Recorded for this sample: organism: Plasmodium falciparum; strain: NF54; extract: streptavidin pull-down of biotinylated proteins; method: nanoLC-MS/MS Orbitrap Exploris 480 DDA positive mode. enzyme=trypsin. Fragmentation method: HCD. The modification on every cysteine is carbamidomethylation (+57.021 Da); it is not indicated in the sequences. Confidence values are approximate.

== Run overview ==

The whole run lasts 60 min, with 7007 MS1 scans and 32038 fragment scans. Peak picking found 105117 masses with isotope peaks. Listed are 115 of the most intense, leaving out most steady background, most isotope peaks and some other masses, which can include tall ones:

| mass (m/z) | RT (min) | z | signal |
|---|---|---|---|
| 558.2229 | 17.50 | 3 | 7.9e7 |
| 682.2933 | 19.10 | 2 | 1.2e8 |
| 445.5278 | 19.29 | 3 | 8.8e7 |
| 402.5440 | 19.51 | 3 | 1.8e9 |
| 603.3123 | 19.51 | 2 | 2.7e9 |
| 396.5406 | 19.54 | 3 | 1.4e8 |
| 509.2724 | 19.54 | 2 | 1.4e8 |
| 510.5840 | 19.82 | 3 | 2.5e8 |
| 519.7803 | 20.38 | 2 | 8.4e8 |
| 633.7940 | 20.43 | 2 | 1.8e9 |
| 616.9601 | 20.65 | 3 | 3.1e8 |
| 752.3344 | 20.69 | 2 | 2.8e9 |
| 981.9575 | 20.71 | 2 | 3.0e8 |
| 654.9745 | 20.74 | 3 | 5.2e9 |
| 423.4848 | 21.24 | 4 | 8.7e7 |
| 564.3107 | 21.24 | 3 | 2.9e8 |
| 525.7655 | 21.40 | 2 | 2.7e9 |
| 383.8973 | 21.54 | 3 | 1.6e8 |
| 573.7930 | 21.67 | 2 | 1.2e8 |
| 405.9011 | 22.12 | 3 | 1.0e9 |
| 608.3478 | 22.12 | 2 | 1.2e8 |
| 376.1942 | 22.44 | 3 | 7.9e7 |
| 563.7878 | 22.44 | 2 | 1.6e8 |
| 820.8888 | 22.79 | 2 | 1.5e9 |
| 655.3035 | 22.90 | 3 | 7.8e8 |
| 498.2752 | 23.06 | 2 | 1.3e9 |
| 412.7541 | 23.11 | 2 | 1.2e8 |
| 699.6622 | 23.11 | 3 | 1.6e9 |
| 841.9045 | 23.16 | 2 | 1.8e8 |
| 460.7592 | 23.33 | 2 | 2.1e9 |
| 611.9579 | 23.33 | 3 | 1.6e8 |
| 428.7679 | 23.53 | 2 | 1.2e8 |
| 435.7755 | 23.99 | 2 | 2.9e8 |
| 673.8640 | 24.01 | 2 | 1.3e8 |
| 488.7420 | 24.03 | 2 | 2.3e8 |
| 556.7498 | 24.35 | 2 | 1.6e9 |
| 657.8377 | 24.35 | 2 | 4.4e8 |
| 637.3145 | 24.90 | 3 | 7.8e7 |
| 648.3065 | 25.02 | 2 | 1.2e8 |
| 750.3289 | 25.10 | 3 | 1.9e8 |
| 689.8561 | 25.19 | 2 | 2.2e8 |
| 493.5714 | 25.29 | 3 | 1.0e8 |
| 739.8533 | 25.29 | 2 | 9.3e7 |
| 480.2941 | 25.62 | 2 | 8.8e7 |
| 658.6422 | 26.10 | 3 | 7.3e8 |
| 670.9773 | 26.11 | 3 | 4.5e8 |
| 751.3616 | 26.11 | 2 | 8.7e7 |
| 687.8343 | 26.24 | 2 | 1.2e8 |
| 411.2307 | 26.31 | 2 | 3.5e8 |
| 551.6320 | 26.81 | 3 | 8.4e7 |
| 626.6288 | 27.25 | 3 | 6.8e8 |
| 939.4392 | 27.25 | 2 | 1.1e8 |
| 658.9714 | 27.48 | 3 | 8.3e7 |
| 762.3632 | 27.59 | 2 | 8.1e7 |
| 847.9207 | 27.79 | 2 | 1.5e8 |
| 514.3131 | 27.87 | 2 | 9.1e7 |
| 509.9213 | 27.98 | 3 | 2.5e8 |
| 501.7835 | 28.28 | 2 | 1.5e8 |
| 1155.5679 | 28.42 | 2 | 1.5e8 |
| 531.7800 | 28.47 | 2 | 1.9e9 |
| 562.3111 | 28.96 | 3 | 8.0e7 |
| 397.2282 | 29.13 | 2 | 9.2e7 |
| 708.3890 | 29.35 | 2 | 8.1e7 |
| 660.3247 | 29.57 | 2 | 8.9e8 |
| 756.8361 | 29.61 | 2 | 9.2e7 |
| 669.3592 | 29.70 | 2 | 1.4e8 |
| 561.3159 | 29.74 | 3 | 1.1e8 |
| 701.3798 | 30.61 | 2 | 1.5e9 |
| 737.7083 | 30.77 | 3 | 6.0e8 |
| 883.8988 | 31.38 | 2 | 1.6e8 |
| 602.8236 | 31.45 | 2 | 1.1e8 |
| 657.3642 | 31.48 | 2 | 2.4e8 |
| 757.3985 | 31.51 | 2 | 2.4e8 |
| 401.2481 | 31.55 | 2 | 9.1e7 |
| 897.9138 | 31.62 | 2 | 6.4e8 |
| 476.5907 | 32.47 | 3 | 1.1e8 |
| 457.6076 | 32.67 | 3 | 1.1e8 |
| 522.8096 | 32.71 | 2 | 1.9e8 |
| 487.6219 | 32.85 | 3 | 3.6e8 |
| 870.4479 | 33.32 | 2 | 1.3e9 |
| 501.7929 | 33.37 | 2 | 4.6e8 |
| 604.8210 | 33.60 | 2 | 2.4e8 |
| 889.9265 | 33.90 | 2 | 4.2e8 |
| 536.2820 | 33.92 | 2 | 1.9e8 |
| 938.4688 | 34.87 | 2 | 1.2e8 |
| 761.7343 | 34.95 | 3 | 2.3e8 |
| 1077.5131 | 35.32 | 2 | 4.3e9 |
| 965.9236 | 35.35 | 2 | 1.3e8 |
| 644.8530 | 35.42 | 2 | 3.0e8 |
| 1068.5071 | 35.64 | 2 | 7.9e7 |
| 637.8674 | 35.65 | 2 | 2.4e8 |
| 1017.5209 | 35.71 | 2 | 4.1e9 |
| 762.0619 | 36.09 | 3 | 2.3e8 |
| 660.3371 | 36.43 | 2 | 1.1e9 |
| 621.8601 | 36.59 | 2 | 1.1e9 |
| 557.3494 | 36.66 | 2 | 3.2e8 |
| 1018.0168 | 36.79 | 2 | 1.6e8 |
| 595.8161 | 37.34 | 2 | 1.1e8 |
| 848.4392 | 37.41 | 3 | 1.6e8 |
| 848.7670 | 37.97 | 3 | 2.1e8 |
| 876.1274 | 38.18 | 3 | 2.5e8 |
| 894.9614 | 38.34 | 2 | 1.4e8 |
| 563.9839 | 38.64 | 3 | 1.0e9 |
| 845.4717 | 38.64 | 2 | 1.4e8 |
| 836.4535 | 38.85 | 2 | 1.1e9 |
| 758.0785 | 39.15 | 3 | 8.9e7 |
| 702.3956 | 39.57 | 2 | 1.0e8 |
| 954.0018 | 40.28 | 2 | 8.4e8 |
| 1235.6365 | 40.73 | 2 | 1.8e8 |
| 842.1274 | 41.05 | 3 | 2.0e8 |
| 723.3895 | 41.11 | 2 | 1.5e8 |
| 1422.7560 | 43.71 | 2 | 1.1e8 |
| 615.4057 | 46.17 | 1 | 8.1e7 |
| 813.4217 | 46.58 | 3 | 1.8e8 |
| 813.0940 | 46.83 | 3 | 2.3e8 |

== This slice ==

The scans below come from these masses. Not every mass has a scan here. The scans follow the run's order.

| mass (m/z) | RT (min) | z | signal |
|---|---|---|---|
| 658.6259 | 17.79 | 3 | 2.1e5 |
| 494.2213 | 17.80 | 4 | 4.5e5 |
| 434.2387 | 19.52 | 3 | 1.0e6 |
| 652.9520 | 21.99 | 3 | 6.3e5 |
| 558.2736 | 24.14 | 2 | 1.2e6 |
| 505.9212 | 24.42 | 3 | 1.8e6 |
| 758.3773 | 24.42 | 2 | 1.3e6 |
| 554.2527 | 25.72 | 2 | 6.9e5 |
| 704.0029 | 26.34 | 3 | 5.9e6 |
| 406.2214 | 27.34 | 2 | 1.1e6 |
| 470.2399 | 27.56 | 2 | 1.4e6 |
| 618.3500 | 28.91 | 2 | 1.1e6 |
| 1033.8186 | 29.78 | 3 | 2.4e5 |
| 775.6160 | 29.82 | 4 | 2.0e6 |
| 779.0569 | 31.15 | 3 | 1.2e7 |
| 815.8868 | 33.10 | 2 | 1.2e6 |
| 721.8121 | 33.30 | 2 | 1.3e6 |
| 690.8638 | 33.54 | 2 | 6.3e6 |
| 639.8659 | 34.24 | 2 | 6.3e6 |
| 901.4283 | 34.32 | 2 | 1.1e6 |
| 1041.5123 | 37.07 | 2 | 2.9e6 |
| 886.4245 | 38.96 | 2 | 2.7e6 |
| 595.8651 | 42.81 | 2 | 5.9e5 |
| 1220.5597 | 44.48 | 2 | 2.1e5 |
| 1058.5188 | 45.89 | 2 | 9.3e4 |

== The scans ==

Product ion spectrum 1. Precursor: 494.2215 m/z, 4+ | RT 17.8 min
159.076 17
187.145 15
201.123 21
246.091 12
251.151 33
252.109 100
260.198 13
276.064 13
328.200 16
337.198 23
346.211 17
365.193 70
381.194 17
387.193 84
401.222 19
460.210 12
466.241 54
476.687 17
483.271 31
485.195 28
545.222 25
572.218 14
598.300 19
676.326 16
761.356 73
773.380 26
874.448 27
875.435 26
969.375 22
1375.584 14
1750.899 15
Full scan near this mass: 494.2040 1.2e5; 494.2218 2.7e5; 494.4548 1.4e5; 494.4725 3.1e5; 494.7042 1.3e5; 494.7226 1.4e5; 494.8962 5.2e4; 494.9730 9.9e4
Peptide matches:
1. CDIHQSNNMLYDHQAK - 0.90
Fragment assignments: 201.123 is y2-NH3, 276.064 is b2, 328.200 is y3-H2O, 346.211 is y3, 466.241 is y4-NH3, 476.687 is b8-NH3++, 483.271 is y4, 485.195 is b8++, 598.300 is y5, 761.356 is y6, 874.448 is y7, 969.375 is b8

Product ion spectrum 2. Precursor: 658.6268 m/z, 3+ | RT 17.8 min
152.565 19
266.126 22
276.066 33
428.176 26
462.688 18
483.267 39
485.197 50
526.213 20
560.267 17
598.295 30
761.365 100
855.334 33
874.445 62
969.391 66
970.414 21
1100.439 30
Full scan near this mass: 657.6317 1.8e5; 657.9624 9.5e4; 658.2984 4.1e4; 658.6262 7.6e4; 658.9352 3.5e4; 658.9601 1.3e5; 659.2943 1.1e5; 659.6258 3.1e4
Same neutral mass as scan 1, at another charge and at about the same time. Recurring here: that scan's b2, b8, b8++, y4, y5, y6 and y7.
Peptide matches:
1. CDIHQSNNMLYDHQAK - 0.99
Fragment assignments: 266.126 is HQ internal, 276.066 is b2, 428.176 is b7++, 483.267 is y4, 485.197 is b8++, 526.213 is b4, 560.267 is y9++, 598.295 is y5, 761.365 is y6, 855.334 is b7, 874.445 is y7, 969.391 is b8, 1100.439 is b9

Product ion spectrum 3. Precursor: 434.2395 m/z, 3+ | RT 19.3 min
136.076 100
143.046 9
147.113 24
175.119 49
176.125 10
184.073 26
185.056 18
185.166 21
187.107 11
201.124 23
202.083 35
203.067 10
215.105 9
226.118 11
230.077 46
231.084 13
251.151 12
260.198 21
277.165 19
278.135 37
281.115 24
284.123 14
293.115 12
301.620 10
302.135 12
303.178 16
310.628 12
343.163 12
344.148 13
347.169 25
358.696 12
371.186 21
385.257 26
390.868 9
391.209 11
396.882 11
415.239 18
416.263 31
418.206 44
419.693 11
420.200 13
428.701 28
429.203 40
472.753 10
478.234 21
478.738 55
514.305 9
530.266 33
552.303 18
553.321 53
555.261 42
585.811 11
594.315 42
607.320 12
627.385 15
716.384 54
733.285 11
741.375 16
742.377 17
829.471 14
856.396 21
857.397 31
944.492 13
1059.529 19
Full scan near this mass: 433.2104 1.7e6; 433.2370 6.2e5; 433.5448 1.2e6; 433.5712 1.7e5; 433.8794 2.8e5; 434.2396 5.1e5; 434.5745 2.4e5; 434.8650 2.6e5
Peptide matches:
1. IKDDIYHIQR - 0.99
Fragment assignments: 136.076 is immonium Y, 175.119 is y1, 277.165 is y4++, 303.178 is y2, 344.148 is DDI internal, 358.696 is y5++, 415.239 is y6++, 416.263 is y3, 472.753 is y7++, 530.266 is y8++, 553.321 is y4, 594.315 is y9++, 716.384 is y5, 829.471 is y6, 944.492 is y7, 1059.529 is y8

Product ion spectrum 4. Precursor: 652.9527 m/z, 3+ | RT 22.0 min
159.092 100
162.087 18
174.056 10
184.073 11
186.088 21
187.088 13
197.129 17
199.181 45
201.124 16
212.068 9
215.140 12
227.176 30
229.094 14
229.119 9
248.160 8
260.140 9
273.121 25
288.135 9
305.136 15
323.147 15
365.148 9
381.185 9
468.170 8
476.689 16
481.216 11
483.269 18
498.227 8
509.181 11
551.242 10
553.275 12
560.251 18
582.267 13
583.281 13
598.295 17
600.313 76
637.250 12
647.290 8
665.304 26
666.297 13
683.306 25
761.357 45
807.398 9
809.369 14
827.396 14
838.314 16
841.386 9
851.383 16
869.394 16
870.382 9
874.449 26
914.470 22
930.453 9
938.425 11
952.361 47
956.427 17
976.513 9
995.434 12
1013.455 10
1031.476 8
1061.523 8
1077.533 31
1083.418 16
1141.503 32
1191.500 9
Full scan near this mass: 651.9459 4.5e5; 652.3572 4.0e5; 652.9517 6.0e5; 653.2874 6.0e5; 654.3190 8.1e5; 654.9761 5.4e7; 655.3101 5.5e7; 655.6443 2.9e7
Peptide matches:
1. CDIHQ[-17.0265]SNNMLYDHQAK - 0.40
2. CDIHQSN[-17.0265]NMLYDHQAK - 0.15
3. CDIHQSNN[-17.0265]MLYDHQAK - 0.10
The fragments leave the site open.
Fragment assignments (top candidate): 201.124 is y2-NH3, 381.185 is y6++, 468.170 is b8-NH3++, 476.689 is b8++, 483.269 is y4, 598.295 is y5, 637.250 is b5, 761.357 is y6, 838.314 is b7, 841.386 is y14++, 874.449 is y7, 952.361 is b8, 1083.418 is b9

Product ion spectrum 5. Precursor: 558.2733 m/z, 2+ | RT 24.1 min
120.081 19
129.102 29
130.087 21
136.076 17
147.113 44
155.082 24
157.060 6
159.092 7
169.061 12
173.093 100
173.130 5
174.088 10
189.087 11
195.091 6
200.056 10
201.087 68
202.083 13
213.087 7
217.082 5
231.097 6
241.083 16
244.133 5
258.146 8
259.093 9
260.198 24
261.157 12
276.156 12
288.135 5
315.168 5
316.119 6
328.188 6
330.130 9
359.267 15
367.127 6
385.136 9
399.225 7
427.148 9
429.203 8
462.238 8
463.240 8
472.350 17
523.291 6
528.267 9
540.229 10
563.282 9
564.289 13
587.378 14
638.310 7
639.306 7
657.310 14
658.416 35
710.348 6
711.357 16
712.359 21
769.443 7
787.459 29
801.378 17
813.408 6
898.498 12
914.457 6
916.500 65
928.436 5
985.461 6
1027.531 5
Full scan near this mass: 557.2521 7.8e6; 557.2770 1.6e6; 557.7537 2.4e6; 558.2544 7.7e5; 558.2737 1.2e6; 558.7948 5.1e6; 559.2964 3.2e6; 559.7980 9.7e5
Peptide matches:
1. NSLYDYVNK - 0.99
Fragment assignments: 129.102 is y1-H2O, 130.087 is y1-NH3, 136.076 is immonium Y, 147.113 is y1, 174.088 is a2, 202.083 is b2, 244.133 is y2-NH3, 261.157 is y2, 315.168 is b3, 523.291 is y4, 638.310 is y5, 801.378 is y6, 914.457 is y7

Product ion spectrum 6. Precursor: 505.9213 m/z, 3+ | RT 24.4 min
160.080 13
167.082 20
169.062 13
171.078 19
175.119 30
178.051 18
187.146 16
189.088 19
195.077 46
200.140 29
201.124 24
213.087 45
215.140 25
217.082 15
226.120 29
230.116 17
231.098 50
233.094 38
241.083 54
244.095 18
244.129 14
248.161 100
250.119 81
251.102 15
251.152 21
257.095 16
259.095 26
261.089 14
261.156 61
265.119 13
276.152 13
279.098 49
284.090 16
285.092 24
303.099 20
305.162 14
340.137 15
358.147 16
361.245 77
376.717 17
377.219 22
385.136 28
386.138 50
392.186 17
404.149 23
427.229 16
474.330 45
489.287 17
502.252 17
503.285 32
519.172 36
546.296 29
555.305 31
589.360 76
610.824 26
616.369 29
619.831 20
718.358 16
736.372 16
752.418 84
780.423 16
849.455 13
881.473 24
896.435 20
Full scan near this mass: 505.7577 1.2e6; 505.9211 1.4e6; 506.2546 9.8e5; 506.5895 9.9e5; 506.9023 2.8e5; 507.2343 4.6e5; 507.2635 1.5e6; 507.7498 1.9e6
Peptide matches:
1. NYEENIHILENK - 0.99
Fragment assignments: 244.129 is y2-NH3, 250.119 is a2, 261.089 is b2-NH3, 261.156 is y2, 377.219 is y6++, 503.285 is y4, 519.172 is b4-NH3, 546.296 is y9-H2O++, 555.305 is y9++, 610.824 is y10-H2O++, 616.369 is y5, 619.831 is y10++

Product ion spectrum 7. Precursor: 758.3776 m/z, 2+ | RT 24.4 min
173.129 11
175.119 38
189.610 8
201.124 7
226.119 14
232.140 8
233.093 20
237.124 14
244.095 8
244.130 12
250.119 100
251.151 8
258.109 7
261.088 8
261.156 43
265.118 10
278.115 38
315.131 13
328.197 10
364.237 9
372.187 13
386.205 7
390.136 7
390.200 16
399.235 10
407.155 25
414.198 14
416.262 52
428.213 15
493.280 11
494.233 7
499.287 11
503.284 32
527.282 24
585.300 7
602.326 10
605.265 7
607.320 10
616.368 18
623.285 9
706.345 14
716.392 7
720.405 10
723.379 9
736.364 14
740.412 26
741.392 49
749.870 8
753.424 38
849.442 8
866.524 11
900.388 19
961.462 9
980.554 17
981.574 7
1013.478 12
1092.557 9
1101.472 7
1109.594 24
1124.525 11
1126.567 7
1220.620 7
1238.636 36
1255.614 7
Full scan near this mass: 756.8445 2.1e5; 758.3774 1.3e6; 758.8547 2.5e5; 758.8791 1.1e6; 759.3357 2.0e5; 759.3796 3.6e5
Same neutral mass as scan 6, in a different charge state and at about the same time. Shared peaks include scan 6's y2, y4 and y5.
Peptide matches:
1. NYEENIHILENK - 0.99
Fragment assignments: 244.095 is EN internal, 244.130 is y2-NH3, 250.119 is a2, 251.151 is IH internal, 261.088 is b2-NH3, 261.156 is y2, 278.115 is b2, 364.237 is IHI internal, 372.187 is y3-H2O, 390.136 is b3-NH3, 390.200 is y3, 407.155 is b3, 493.280 is HILE internal, 503.284 is y4, 616.368 is y5, 749.870 is precursor-NH3++, 753.424 is y6, 866.524 is y7, 900.388 is b7, 980.554 is y8, 1013.478 is b8, 1092.557 is y9-NH3, 1109.594 is y9, 1126.567 is b9, 1220.620 is y10-H2O, 1238.636 is y10, 1255.614 is b10

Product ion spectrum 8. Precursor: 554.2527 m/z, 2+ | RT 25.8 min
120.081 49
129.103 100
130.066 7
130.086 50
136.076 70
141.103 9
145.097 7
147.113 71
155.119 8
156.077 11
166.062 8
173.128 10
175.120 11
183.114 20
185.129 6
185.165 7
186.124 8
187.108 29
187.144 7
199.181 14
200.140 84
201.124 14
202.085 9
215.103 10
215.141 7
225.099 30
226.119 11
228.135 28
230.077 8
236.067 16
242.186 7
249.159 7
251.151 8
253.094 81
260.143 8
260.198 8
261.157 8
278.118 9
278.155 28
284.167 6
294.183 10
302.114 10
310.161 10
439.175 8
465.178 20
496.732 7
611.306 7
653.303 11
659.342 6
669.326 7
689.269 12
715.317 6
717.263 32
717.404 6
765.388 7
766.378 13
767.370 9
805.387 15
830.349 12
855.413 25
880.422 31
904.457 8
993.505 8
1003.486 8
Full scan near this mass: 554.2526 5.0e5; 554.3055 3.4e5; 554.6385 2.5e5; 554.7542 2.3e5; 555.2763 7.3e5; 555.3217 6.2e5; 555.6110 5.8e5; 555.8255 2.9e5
Peptide matches:
1. DHWDYIMK - 0.99
Fragment assignments: 129.103 is y1-H2O, 130.086 is y1-NH3, 136.076 is immonium Y, 147.113 is y1, 225.099 is a2, 253.094 is b2, 260.143 is y2-H2O, 278.155 is y2, 439.175 is b3, 465.178 is WDY internal, 496.732 is y7++, 669.326 is y5, 689.269 is a5, 717.263 is b5, 830.349 is b6, 855.413 is y6

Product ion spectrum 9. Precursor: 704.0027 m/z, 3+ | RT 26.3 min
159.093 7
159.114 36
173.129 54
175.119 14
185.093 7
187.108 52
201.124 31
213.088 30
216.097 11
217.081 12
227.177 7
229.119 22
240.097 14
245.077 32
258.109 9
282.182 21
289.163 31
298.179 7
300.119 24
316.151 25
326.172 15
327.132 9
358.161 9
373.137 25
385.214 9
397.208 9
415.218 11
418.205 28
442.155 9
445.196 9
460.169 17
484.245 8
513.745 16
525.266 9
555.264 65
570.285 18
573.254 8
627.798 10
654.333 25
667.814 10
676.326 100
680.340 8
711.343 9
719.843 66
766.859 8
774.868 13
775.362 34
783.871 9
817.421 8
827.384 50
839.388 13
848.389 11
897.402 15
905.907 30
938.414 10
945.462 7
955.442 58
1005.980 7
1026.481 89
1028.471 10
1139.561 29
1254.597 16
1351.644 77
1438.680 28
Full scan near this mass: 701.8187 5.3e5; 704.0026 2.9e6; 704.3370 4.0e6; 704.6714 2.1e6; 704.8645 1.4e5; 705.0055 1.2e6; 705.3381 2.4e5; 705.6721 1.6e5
Peptide matches: none found

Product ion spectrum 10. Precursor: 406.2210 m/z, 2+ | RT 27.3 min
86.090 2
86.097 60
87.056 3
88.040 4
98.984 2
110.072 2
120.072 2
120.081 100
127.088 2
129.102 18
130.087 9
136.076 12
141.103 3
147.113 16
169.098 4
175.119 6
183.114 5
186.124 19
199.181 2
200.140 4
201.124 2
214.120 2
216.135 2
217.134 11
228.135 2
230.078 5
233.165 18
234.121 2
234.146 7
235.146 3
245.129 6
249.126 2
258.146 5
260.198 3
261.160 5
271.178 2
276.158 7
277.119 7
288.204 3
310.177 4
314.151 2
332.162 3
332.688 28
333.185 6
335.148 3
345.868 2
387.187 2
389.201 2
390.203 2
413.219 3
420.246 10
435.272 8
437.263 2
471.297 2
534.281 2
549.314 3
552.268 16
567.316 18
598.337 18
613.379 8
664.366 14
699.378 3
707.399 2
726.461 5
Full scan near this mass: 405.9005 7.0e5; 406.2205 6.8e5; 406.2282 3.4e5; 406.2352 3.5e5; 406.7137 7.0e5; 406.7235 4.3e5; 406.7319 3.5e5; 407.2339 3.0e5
Peptide matches:
1. FPFSVSK - 0.85
Fragment assignments: 120.081 is immonium F, 129.102 is y1-H2O, 130.087 is y1-NH3, 147.113 is y1, 216.135 is y2-H2O, 217.134 is a2, 234.146 is y2, 245.129 is b2, 314.151 is PFS-H2O internal, 332.162 is PFS internal, 332.688 is y6++, 420.246 is y4, 567.316 is y5, 664.366 is y6

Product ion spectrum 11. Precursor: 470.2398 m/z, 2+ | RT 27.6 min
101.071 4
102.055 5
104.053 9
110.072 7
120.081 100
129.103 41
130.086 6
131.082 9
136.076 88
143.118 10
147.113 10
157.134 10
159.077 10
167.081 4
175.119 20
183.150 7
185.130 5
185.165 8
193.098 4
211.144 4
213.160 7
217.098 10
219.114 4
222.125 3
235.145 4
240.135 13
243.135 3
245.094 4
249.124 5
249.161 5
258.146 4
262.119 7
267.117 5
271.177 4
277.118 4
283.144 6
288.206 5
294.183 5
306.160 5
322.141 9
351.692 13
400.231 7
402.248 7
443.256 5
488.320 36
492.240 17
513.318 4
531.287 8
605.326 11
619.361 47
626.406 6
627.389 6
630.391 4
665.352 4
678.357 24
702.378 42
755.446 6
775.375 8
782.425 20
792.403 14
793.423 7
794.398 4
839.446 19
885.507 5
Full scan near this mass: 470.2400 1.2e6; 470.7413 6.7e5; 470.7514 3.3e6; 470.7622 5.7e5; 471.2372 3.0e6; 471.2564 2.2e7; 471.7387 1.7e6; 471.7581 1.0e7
Peptide matches:
1. FNFENIR - 0.99
Fragment assignments: 102.055 is immonium E, 120.081 is immonium F, 175.119 is y1, 245.094 is b2-NH3, 262.119 is b2, 271.177 is y2-NH3, 288.206 is y2, 402.248 is y3, 531.287 is y4, 678.357 is y5, 775.375 is y6-NH3, 792.403 is y6

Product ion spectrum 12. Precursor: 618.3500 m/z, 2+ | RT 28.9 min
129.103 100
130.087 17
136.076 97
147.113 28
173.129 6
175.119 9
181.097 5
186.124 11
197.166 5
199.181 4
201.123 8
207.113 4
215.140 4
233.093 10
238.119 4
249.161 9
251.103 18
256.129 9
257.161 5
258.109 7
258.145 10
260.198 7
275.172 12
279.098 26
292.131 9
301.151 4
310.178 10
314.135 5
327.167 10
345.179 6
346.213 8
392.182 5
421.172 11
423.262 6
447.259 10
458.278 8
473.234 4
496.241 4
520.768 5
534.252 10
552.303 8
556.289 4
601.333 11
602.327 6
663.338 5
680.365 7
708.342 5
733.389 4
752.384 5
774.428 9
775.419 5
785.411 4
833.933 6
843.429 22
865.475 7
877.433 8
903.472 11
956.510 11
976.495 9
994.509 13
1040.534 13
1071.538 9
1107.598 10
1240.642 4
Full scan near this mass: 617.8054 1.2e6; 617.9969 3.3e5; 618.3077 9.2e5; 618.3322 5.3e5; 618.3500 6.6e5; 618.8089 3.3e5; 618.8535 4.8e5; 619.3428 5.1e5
Peptide matches:
1. KLELYDDVLK - 0.99
Fragment assignments: 129.103 is y1-H2O, 130.087 is y1-NH3, 136.076 is immonium Y, 147.113 is y1, 260.198 is y2, 392.182 is LYD internal, 752.384 is y6, 865.475 is y7, 877.433 is b7, 976.495 is b8, 994.509 is y8, 1107.598 is y9

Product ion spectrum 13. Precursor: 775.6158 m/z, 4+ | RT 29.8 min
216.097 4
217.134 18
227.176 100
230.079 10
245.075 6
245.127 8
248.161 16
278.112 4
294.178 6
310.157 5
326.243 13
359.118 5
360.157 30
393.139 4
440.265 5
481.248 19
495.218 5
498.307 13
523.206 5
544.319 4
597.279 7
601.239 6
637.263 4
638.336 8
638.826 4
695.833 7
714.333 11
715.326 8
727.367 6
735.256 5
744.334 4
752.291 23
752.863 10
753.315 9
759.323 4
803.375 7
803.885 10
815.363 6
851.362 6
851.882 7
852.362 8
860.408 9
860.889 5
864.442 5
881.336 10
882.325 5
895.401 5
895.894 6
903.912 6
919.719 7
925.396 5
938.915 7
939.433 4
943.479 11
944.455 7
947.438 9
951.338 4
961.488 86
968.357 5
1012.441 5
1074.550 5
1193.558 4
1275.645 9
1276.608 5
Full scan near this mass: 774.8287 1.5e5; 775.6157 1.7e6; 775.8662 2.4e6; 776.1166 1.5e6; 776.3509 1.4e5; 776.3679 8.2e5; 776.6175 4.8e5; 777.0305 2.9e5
Peptide matches:
1. LIVPFDYNDESSNTNDSNIPHNDHITK - 0.99
Fragment assignments: 216.097 is NT internal, 217.134 is PF-CO internal, 227.176 is b2, 230.079 is ND internal, 245.075 is DE internal, 245.127 is PF internal, 248.161 is y2, 278.112 is YN internal, 326.243 is b3, 359.118 is NDE internal, 360.157 is PFD internal, 393.139 is DYN internal, 481.248 is y8++, 498.307 is y4, 637.263 is PFDYN internal, 638.336 is y11++, 695.833 is y12++, 714.333 is PHNDHI internal, 727.367 is y6, 744.334 is y13-NH3++, 752.291 is PFDYND internal, 752.863 is y13++, 803.375 is y14++, 851.882 is y15-NH3++, 860.408 is y15++, 864.442 is y7, 895.401 is y16-NH3++, 903.912 is y16++, 925.396 is y24+++, 938.915 is y17-NH3++, 943.479 is y8-H2O, 944.455 is y8-NH3, 947.438 is y17++, 961.488 is y8, 1074.550 is y9, 1275.645 is y11

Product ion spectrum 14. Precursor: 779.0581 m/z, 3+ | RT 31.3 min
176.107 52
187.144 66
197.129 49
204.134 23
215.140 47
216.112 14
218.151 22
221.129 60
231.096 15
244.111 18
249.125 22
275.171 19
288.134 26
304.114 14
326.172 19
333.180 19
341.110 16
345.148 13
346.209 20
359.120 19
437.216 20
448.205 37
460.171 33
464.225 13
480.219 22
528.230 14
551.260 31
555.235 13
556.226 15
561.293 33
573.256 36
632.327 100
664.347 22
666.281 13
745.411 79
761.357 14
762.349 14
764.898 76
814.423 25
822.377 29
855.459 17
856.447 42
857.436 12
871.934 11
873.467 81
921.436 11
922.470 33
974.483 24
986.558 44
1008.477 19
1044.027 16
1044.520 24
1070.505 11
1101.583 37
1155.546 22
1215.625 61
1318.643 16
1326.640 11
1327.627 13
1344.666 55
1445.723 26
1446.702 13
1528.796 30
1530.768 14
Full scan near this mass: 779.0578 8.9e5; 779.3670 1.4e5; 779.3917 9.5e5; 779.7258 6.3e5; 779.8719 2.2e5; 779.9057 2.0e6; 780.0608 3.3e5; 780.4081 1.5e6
Peptide matches:
1. FTGWTDVPLSEKGEEEAIAAGK - 0.90
Fragment assignments: 204.134 is y2, 221.129 is a2, 249.125 is b2, 275.171 is y3, 288.134 is b3-H2O, 346.209 is y4, 764.898 is y15++, 814.423 is y16++, 871.934 is y17++, 922.470 is y18++, 974.483 is y10, 1044.027 is y20++, 1044.520 is y20++ iso1, 1318.643 is y13, 1344.666 is b12-NH3, 1528.796 is y15

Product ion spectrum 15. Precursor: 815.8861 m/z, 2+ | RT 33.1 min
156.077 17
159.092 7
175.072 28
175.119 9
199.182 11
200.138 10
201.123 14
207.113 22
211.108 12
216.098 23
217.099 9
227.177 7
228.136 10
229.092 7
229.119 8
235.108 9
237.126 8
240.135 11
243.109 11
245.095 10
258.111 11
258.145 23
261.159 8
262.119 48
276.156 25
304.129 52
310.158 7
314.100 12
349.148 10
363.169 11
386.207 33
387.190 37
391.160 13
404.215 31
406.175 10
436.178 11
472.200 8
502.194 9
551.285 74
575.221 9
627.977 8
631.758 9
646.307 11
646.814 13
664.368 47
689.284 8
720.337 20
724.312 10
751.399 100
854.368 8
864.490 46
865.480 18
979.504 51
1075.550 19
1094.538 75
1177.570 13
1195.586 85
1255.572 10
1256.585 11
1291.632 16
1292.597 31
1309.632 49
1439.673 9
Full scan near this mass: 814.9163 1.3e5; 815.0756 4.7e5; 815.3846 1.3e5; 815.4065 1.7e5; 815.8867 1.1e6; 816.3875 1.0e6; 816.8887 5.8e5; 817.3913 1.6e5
Peptide matches:
1. SSFNTDDLSLFQEK - 0.99
Fragment assignments: 175.072 is b2, 201.123 is LS internal, 207.113 is SF-CO internal, 216.098 is NT internal, 217.099 is SF-H2O internal, 229.119 is DL internal, 235.108 is SF internal, 258.111 is QE internal, 258.145 is y2-H2O, 261.159 is LF internal, 262.119 is FN internal, 276.156 is y2, 304.129 is b3-H2O, 349.148 is SFN internal, 363.169 is FNT internal, 386.207 is y3-H2O, 387.190 is y3-NH3, 404.215 is y3, 551.285 is y4, 646.307 is y11-H2O++, 646.814 is y11-H2O++ iso1, 664.368 is y5, 720.337 is y12-NH3++, 751.399 is y6, 864.490 is y7, 979.504 is y8, 1094.538 is y9, 1177.570 is y10-H2O, 1195.586 is y10, 1292.597 is y11-NH3, 1309.632 is y11, 1439.673 is y12-NH3

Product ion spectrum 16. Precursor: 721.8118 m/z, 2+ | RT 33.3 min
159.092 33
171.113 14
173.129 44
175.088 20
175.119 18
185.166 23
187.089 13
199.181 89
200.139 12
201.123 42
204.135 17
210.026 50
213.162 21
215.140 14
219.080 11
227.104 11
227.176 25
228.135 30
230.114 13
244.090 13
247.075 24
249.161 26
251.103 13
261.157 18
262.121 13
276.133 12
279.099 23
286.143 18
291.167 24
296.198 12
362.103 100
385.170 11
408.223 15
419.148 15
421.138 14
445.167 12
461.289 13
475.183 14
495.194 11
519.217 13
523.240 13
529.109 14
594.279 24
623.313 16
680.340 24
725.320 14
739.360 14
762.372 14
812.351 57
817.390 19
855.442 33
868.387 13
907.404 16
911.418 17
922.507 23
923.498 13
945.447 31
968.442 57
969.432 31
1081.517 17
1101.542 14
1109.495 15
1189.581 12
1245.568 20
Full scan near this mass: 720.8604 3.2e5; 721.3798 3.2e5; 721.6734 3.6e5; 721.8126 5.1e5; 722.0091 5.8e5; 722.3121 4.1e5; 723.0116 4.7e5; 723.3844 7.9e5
Peptide matches:
1. MDDLGVSMANMMK - 0.99
Fragment assignments: 219.080 is a2, 247.075 is b2, 286.143 is DLG internal, 362.103 is b3, 475.183 is b4, 523.240 is y4, 594.279 is y5, 725.320 is y6, 812.351 is y7, 911.418 is y8, 968.442 is y9, 1081.517 is y10

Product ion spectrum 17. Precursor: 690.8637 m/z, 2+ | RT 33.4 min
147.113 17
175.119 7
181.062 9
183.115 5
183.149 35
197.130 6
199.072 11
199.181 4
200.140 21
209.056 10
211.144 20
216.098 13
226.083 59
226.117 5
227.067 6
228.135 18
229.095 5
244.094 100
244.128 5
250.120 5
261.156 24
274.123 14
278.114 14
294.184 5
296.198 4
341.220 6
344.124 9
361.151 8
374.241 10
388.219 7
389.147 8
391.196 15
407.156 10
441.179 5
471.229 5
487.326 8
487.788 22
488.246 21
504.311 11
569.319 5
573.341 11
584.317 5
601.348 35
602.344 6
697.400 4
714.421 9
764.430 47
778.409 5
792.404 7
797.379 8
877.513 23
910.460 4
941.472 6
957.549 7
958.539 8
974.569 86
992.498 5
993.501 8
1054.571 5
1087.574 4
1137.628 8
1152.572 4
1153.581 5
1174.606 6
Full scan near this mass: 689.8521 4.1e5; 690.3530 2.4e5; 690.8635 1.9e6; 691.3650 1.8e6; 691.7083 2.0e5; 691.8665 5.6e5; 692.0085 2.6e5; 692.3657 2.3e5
Peptide matches:
1. ENYPIYNILNK - 0.99
Fragment assignments: 147.113 is y1, 183.149 is PI-CO internal, 200.140 is NI-CO internal, 211.144 is PI internal, 216.098 is a2, 226.083 is b2-H2O, 227.067 is b2-NH3, 228.135 is NI internal, 244.094 is b2, 244.128 is y2-NH3, 250.120 is NY-CO internal, 261.156 is y2, 278.114 is NY internal, 341.220 is NIL internal, 374.241 is y3, 389.147 is b3-H2O, 391.196 is IYN internal, 407.156 is b3, 487.326 is y4, 487.788 is y8++, 569.319 is y9++, 714.421 is PIYNIL internal, 764.430 is y6, 877.513 is y7, 957.549 is y8-NH3, 974.569 is y8, 1137.628 is y9

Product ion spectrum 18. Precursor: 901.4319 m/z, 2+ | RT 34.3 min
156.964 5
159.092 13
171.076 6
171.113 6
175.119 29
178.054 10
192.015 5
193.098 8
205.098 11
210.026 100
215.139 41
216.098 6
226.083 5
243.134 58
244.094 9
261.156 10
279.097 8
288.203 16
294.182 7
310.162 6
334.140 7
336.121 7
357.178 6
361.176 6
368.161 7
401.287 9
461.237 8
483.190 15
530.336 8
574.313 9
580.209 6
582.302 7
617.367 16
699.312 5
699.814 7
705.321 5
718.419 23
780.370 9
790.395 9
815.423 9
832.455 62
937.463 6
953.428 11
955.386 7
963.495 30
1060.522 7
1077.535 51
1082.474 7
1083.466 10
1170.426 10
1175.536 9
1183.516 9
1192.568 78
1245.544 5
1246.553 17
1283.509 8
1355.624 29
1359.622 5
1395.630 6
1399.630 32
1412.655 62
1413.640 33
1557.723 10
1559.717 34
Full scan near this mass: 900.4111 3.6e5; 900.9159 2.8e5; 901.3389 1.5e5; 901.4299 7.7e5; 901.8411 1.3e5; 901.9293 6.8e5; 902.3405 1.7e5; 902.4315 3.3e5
Peptide matches:
1. LEFGYDNMNTSEILR - 0.99
Fragment assignments: 175.119 is y1, 205.098 is FG internal, 215.139 is a2, 216.098 is NT internal, 243.134 is b2, 279.097 is YD internal, 288.203 is y2, 334.140 is EFG internal, 336.121 is GYD internal, 368.161 is FGY internal, 401.287 is y3, 483.190 is FGYD internal, 530.336 is y4, 617.367 is y5, 718.419 is y6, 780.370 is y13++, 815.423 is y7-NH3, 832.455 is y7, 963.495 is y8, 1060.522 is y9-NH3, 1077.535 is y9, 1175.536 is y10-NH3, 1192.568 is y10, 1355.624 is y11, 1395.630 is y12-NH3, 1412.655 is y12, 1559.717 is y13

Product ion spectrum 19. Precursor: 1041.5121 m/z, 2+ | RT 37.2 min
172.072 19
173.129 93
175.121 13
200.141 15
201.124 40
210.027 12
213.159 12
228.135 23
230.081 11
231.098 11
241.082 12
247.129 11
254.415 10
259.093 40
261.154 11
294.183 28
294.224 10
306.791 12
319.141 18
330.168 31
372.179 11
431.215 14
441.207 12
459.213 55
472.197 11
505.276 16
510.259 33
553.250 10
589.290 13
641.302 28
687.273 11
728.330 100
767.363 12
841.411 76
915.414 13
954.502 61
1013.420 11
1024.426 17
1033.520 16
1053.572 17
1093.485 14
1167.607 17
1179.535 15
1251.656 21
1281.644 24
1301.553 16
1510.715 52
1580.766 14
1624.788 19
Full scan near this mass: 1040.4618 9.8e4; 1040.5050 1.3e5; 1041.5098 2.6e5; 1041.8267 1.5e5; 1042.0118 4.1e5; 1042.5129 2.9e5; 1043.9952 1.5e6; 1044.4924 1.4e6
Peptide matches:
1. SIEEIDNNNVIISMSEFK - 0.99
Fragment assignments: 173.129 is a2, 201.124 is b2, 213.159 is VI internal, 230.081 is DN internal, 231.098 is EE-CO internal, 241.082 is EE-H2O internal, 259.093 is EE internal, 294.183 is y2, 330.168 is b3, 372.179 is IEE internal, 431.215 is a4, 441.207 is b4-H2O, 459.213 is b4, 510.259 is y4, 641.302 is y5, 728.330 is y6, 841.411 is y7, 915.414 is b8, 954.502 is y8, 1053.572 is y9, 1167.607 is y10, 1281.644 is y11, 1510.715 is y13

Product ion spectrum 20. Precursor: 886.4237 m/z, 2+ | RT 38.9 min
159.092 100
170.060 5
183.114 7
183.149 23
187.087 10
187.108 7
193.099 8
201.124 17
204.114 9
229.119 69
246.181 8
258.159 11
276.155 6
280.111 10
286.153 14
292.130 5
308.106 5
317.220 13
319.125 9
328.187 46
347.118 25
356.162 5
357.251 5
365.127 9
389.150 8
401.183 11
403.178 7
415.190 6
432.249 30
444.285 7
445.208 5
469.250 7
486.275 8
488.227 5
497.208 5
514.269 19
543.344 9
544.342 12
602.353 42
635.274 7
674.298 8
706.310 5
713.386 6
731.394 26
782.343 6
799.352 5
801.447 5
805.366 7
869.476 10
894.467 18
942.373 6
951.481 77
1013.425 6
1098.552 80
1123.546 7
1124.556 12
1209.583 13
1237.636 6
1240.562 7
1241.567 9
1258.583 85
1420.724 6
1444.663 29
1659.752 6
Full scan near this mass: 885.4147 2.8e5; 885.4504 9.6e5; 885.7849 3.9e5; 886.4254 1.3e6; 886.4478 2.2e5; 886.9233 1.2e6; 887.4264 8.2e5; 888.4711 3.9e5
Peptide matches:
1. IDVWCFGYEGIDAVK - 0.99
Fragment assignments: 159.092 is immonium W, 201.124 is a2, 229.119 is b2, 246.181 is y2, 280.111 is CF-CO internal, 308.106 is CF internal, 317.220 is y3, 319.125 is WC-CO internal, 328.187 is b3, 347.118 is WC internal, 365.127 is CFG internal, 401.183 is DVW internal, 432.249 is y4, 486.275 is a4, 497.208 is FGYE internal, 514.269 is b4, 602.353 is y6, 674.298 is b5, 713.386 is y7-H2O, 731.394 is y7, 894.467 is y8, 951.481 is y9, 1098.552 is y10, 1240.562 is y11-H2O, 1241.567 is y11-NH3, 1258.583 is y11, 1444.663 is y12

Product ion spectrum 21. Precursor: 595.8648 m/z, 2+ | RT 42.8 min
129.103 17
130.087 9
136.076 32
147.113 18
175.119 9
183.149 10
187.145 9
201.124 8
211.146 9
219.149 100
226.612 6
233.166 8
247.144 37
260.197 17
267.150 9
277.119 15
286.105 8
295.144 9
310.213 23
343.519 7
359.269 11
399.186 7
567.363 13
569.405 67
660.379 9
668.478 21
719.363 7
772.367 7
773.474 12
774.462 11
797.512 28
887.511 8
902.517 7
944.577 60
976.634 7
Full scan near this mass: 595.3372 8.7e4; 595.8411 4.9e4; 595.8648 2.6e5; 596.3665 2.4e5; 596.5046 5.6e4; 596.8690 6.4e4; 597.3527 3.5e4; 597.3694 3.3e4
Peptide matches:
1. VFFEVPLVIK - 0.99
Fragment assignments: 129.103 is y1-H2O, 130.087 is y1-NH3, 147.113 is y1, 183.149 is PL-CO internal, 211.146 is PL internal, 219.149 is a2, 247.144 is b2, 260.197 is y2, 267.150 is FF-CO internal, 277.119 is FE internal, 295.144 is FF internal, 310.213 is VPL internal, 359.269 is y3, 569.405 is y5, 668.478 is y6, 797.512 is y7, 944.577 is y8

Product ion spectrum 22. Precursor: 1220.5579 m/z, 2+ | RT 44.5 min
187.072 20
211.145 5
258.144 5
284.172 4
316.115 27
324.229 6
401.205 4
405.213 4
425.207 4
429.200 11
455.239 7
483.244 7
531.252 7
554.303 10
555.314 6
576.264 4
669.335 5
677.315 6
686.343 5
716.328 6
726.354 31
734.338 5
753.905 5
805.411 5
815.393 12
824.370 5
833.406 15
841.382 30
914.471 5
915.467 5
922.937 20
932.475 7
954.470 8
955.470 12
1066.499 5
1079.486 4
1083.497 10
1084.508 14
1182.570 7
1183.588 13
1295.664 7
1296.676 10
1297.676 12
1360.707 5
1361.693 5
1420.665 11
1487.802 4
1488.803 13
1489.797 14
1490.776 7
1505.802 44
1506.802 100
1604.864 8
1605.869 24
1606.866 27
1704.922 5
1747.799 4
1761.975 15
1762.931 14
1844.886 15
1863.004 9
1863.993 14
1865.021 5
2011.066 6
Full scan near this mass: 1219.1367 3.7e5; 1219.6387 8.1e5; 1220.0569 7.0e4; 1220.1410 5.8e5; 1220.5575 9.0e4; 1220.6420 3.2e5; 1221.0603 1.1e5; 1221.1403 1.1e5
Peptide matches:
1. DGGFAFPPTEPLMSPMTLDEMR as its M+1 isotope - 0.60
Fragment assignments: 922.937 is y16++, 1079.486 is y9, 1420.665 is y12, 1747.799 is y15, 1844.886 is y16

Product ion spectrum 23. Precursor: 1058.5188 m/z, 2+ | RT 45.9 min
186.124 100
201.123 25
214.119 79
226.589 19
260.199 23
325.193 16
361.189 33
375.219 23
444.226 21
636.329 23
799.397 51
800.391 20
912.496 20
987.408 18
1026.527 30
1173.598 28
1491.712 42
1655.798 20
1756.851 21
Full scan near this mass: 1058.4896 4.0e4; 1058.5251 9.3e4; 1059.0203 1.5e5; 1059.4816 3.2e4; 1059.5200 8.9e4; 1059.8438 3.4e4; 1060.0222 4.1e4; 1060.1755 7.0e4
Peptide matches:
1. NVFTYGNFFNIYNFDLK - 0.99
Fragment assignments: 186.124 is a2, 214.119 is b2, 260.199 is y2, 361.189 is b3, 375.219 is y3, 444.226 is b4-H2O, 636.329 is y5, 799.397 is y6, 912.496 is y7, 1026.527 is y8, 1173.598 is y9, 1491.712 is y12

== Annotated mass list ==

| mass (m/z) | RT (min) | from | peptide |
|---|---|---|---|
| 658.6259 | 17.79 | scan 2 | CDIHQSNNMLYDHQAK |
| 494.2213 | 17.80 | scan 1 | CDIHQSNNMLYDHQAK |
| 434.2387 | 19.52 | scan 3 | IKDDIYHIQR |
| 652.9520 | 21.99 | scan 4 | CDIHQ[-17.0265]SNNMLYDHQAK (only a guess) |
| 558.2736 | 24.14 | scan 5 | NSLYDYVNK |
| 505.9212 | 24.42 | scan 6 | NYEENIHILENK |
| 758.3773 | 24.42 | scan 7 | NYEENIHILENK |
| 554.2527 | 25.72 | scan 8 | DHWDYIMK |
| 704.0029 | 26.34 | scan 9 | unknown |
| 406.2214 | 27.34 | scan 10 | FPFSVSK |
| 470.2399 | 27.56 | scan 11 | FNFENIR |
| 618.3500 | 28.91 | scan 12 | KLELYDDVLK |
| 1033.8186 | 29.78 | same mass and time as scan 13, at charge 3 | LIVPFDYNDESSNTNDSNIPHNDHITK |
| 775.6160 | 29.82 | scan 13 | LIVPFDYNDESSNTNDSNIPHNDHITK |
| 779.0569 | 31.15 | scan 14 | FTGWTDVPLSEKGEEEAIAAGK |
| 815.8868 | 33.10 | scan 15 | SSFNTDDLSLFQEK |
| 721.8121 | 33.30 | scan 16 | MDDLGVSMANMMK |
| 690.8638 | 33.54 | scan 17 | ENYPIYNILNK |
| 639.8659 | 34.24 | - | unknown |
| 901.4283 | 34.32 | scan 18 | LEFGYDNMNTSEILR |
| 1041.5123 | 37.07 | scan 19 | SIEEIDNNNVIISMSEFK |
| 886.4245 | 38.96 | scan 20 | IDVWCFGYEGIDAVK |
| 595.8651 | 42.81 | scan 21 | VFFEVPLVIK |
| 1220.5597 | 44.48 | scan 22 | DGGFAFPPTEPLMSPMTLDEMR as its M+1 isotope (uncertain) |
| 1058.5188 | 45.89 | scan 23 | NVFTYGNFFNIYNFDLK |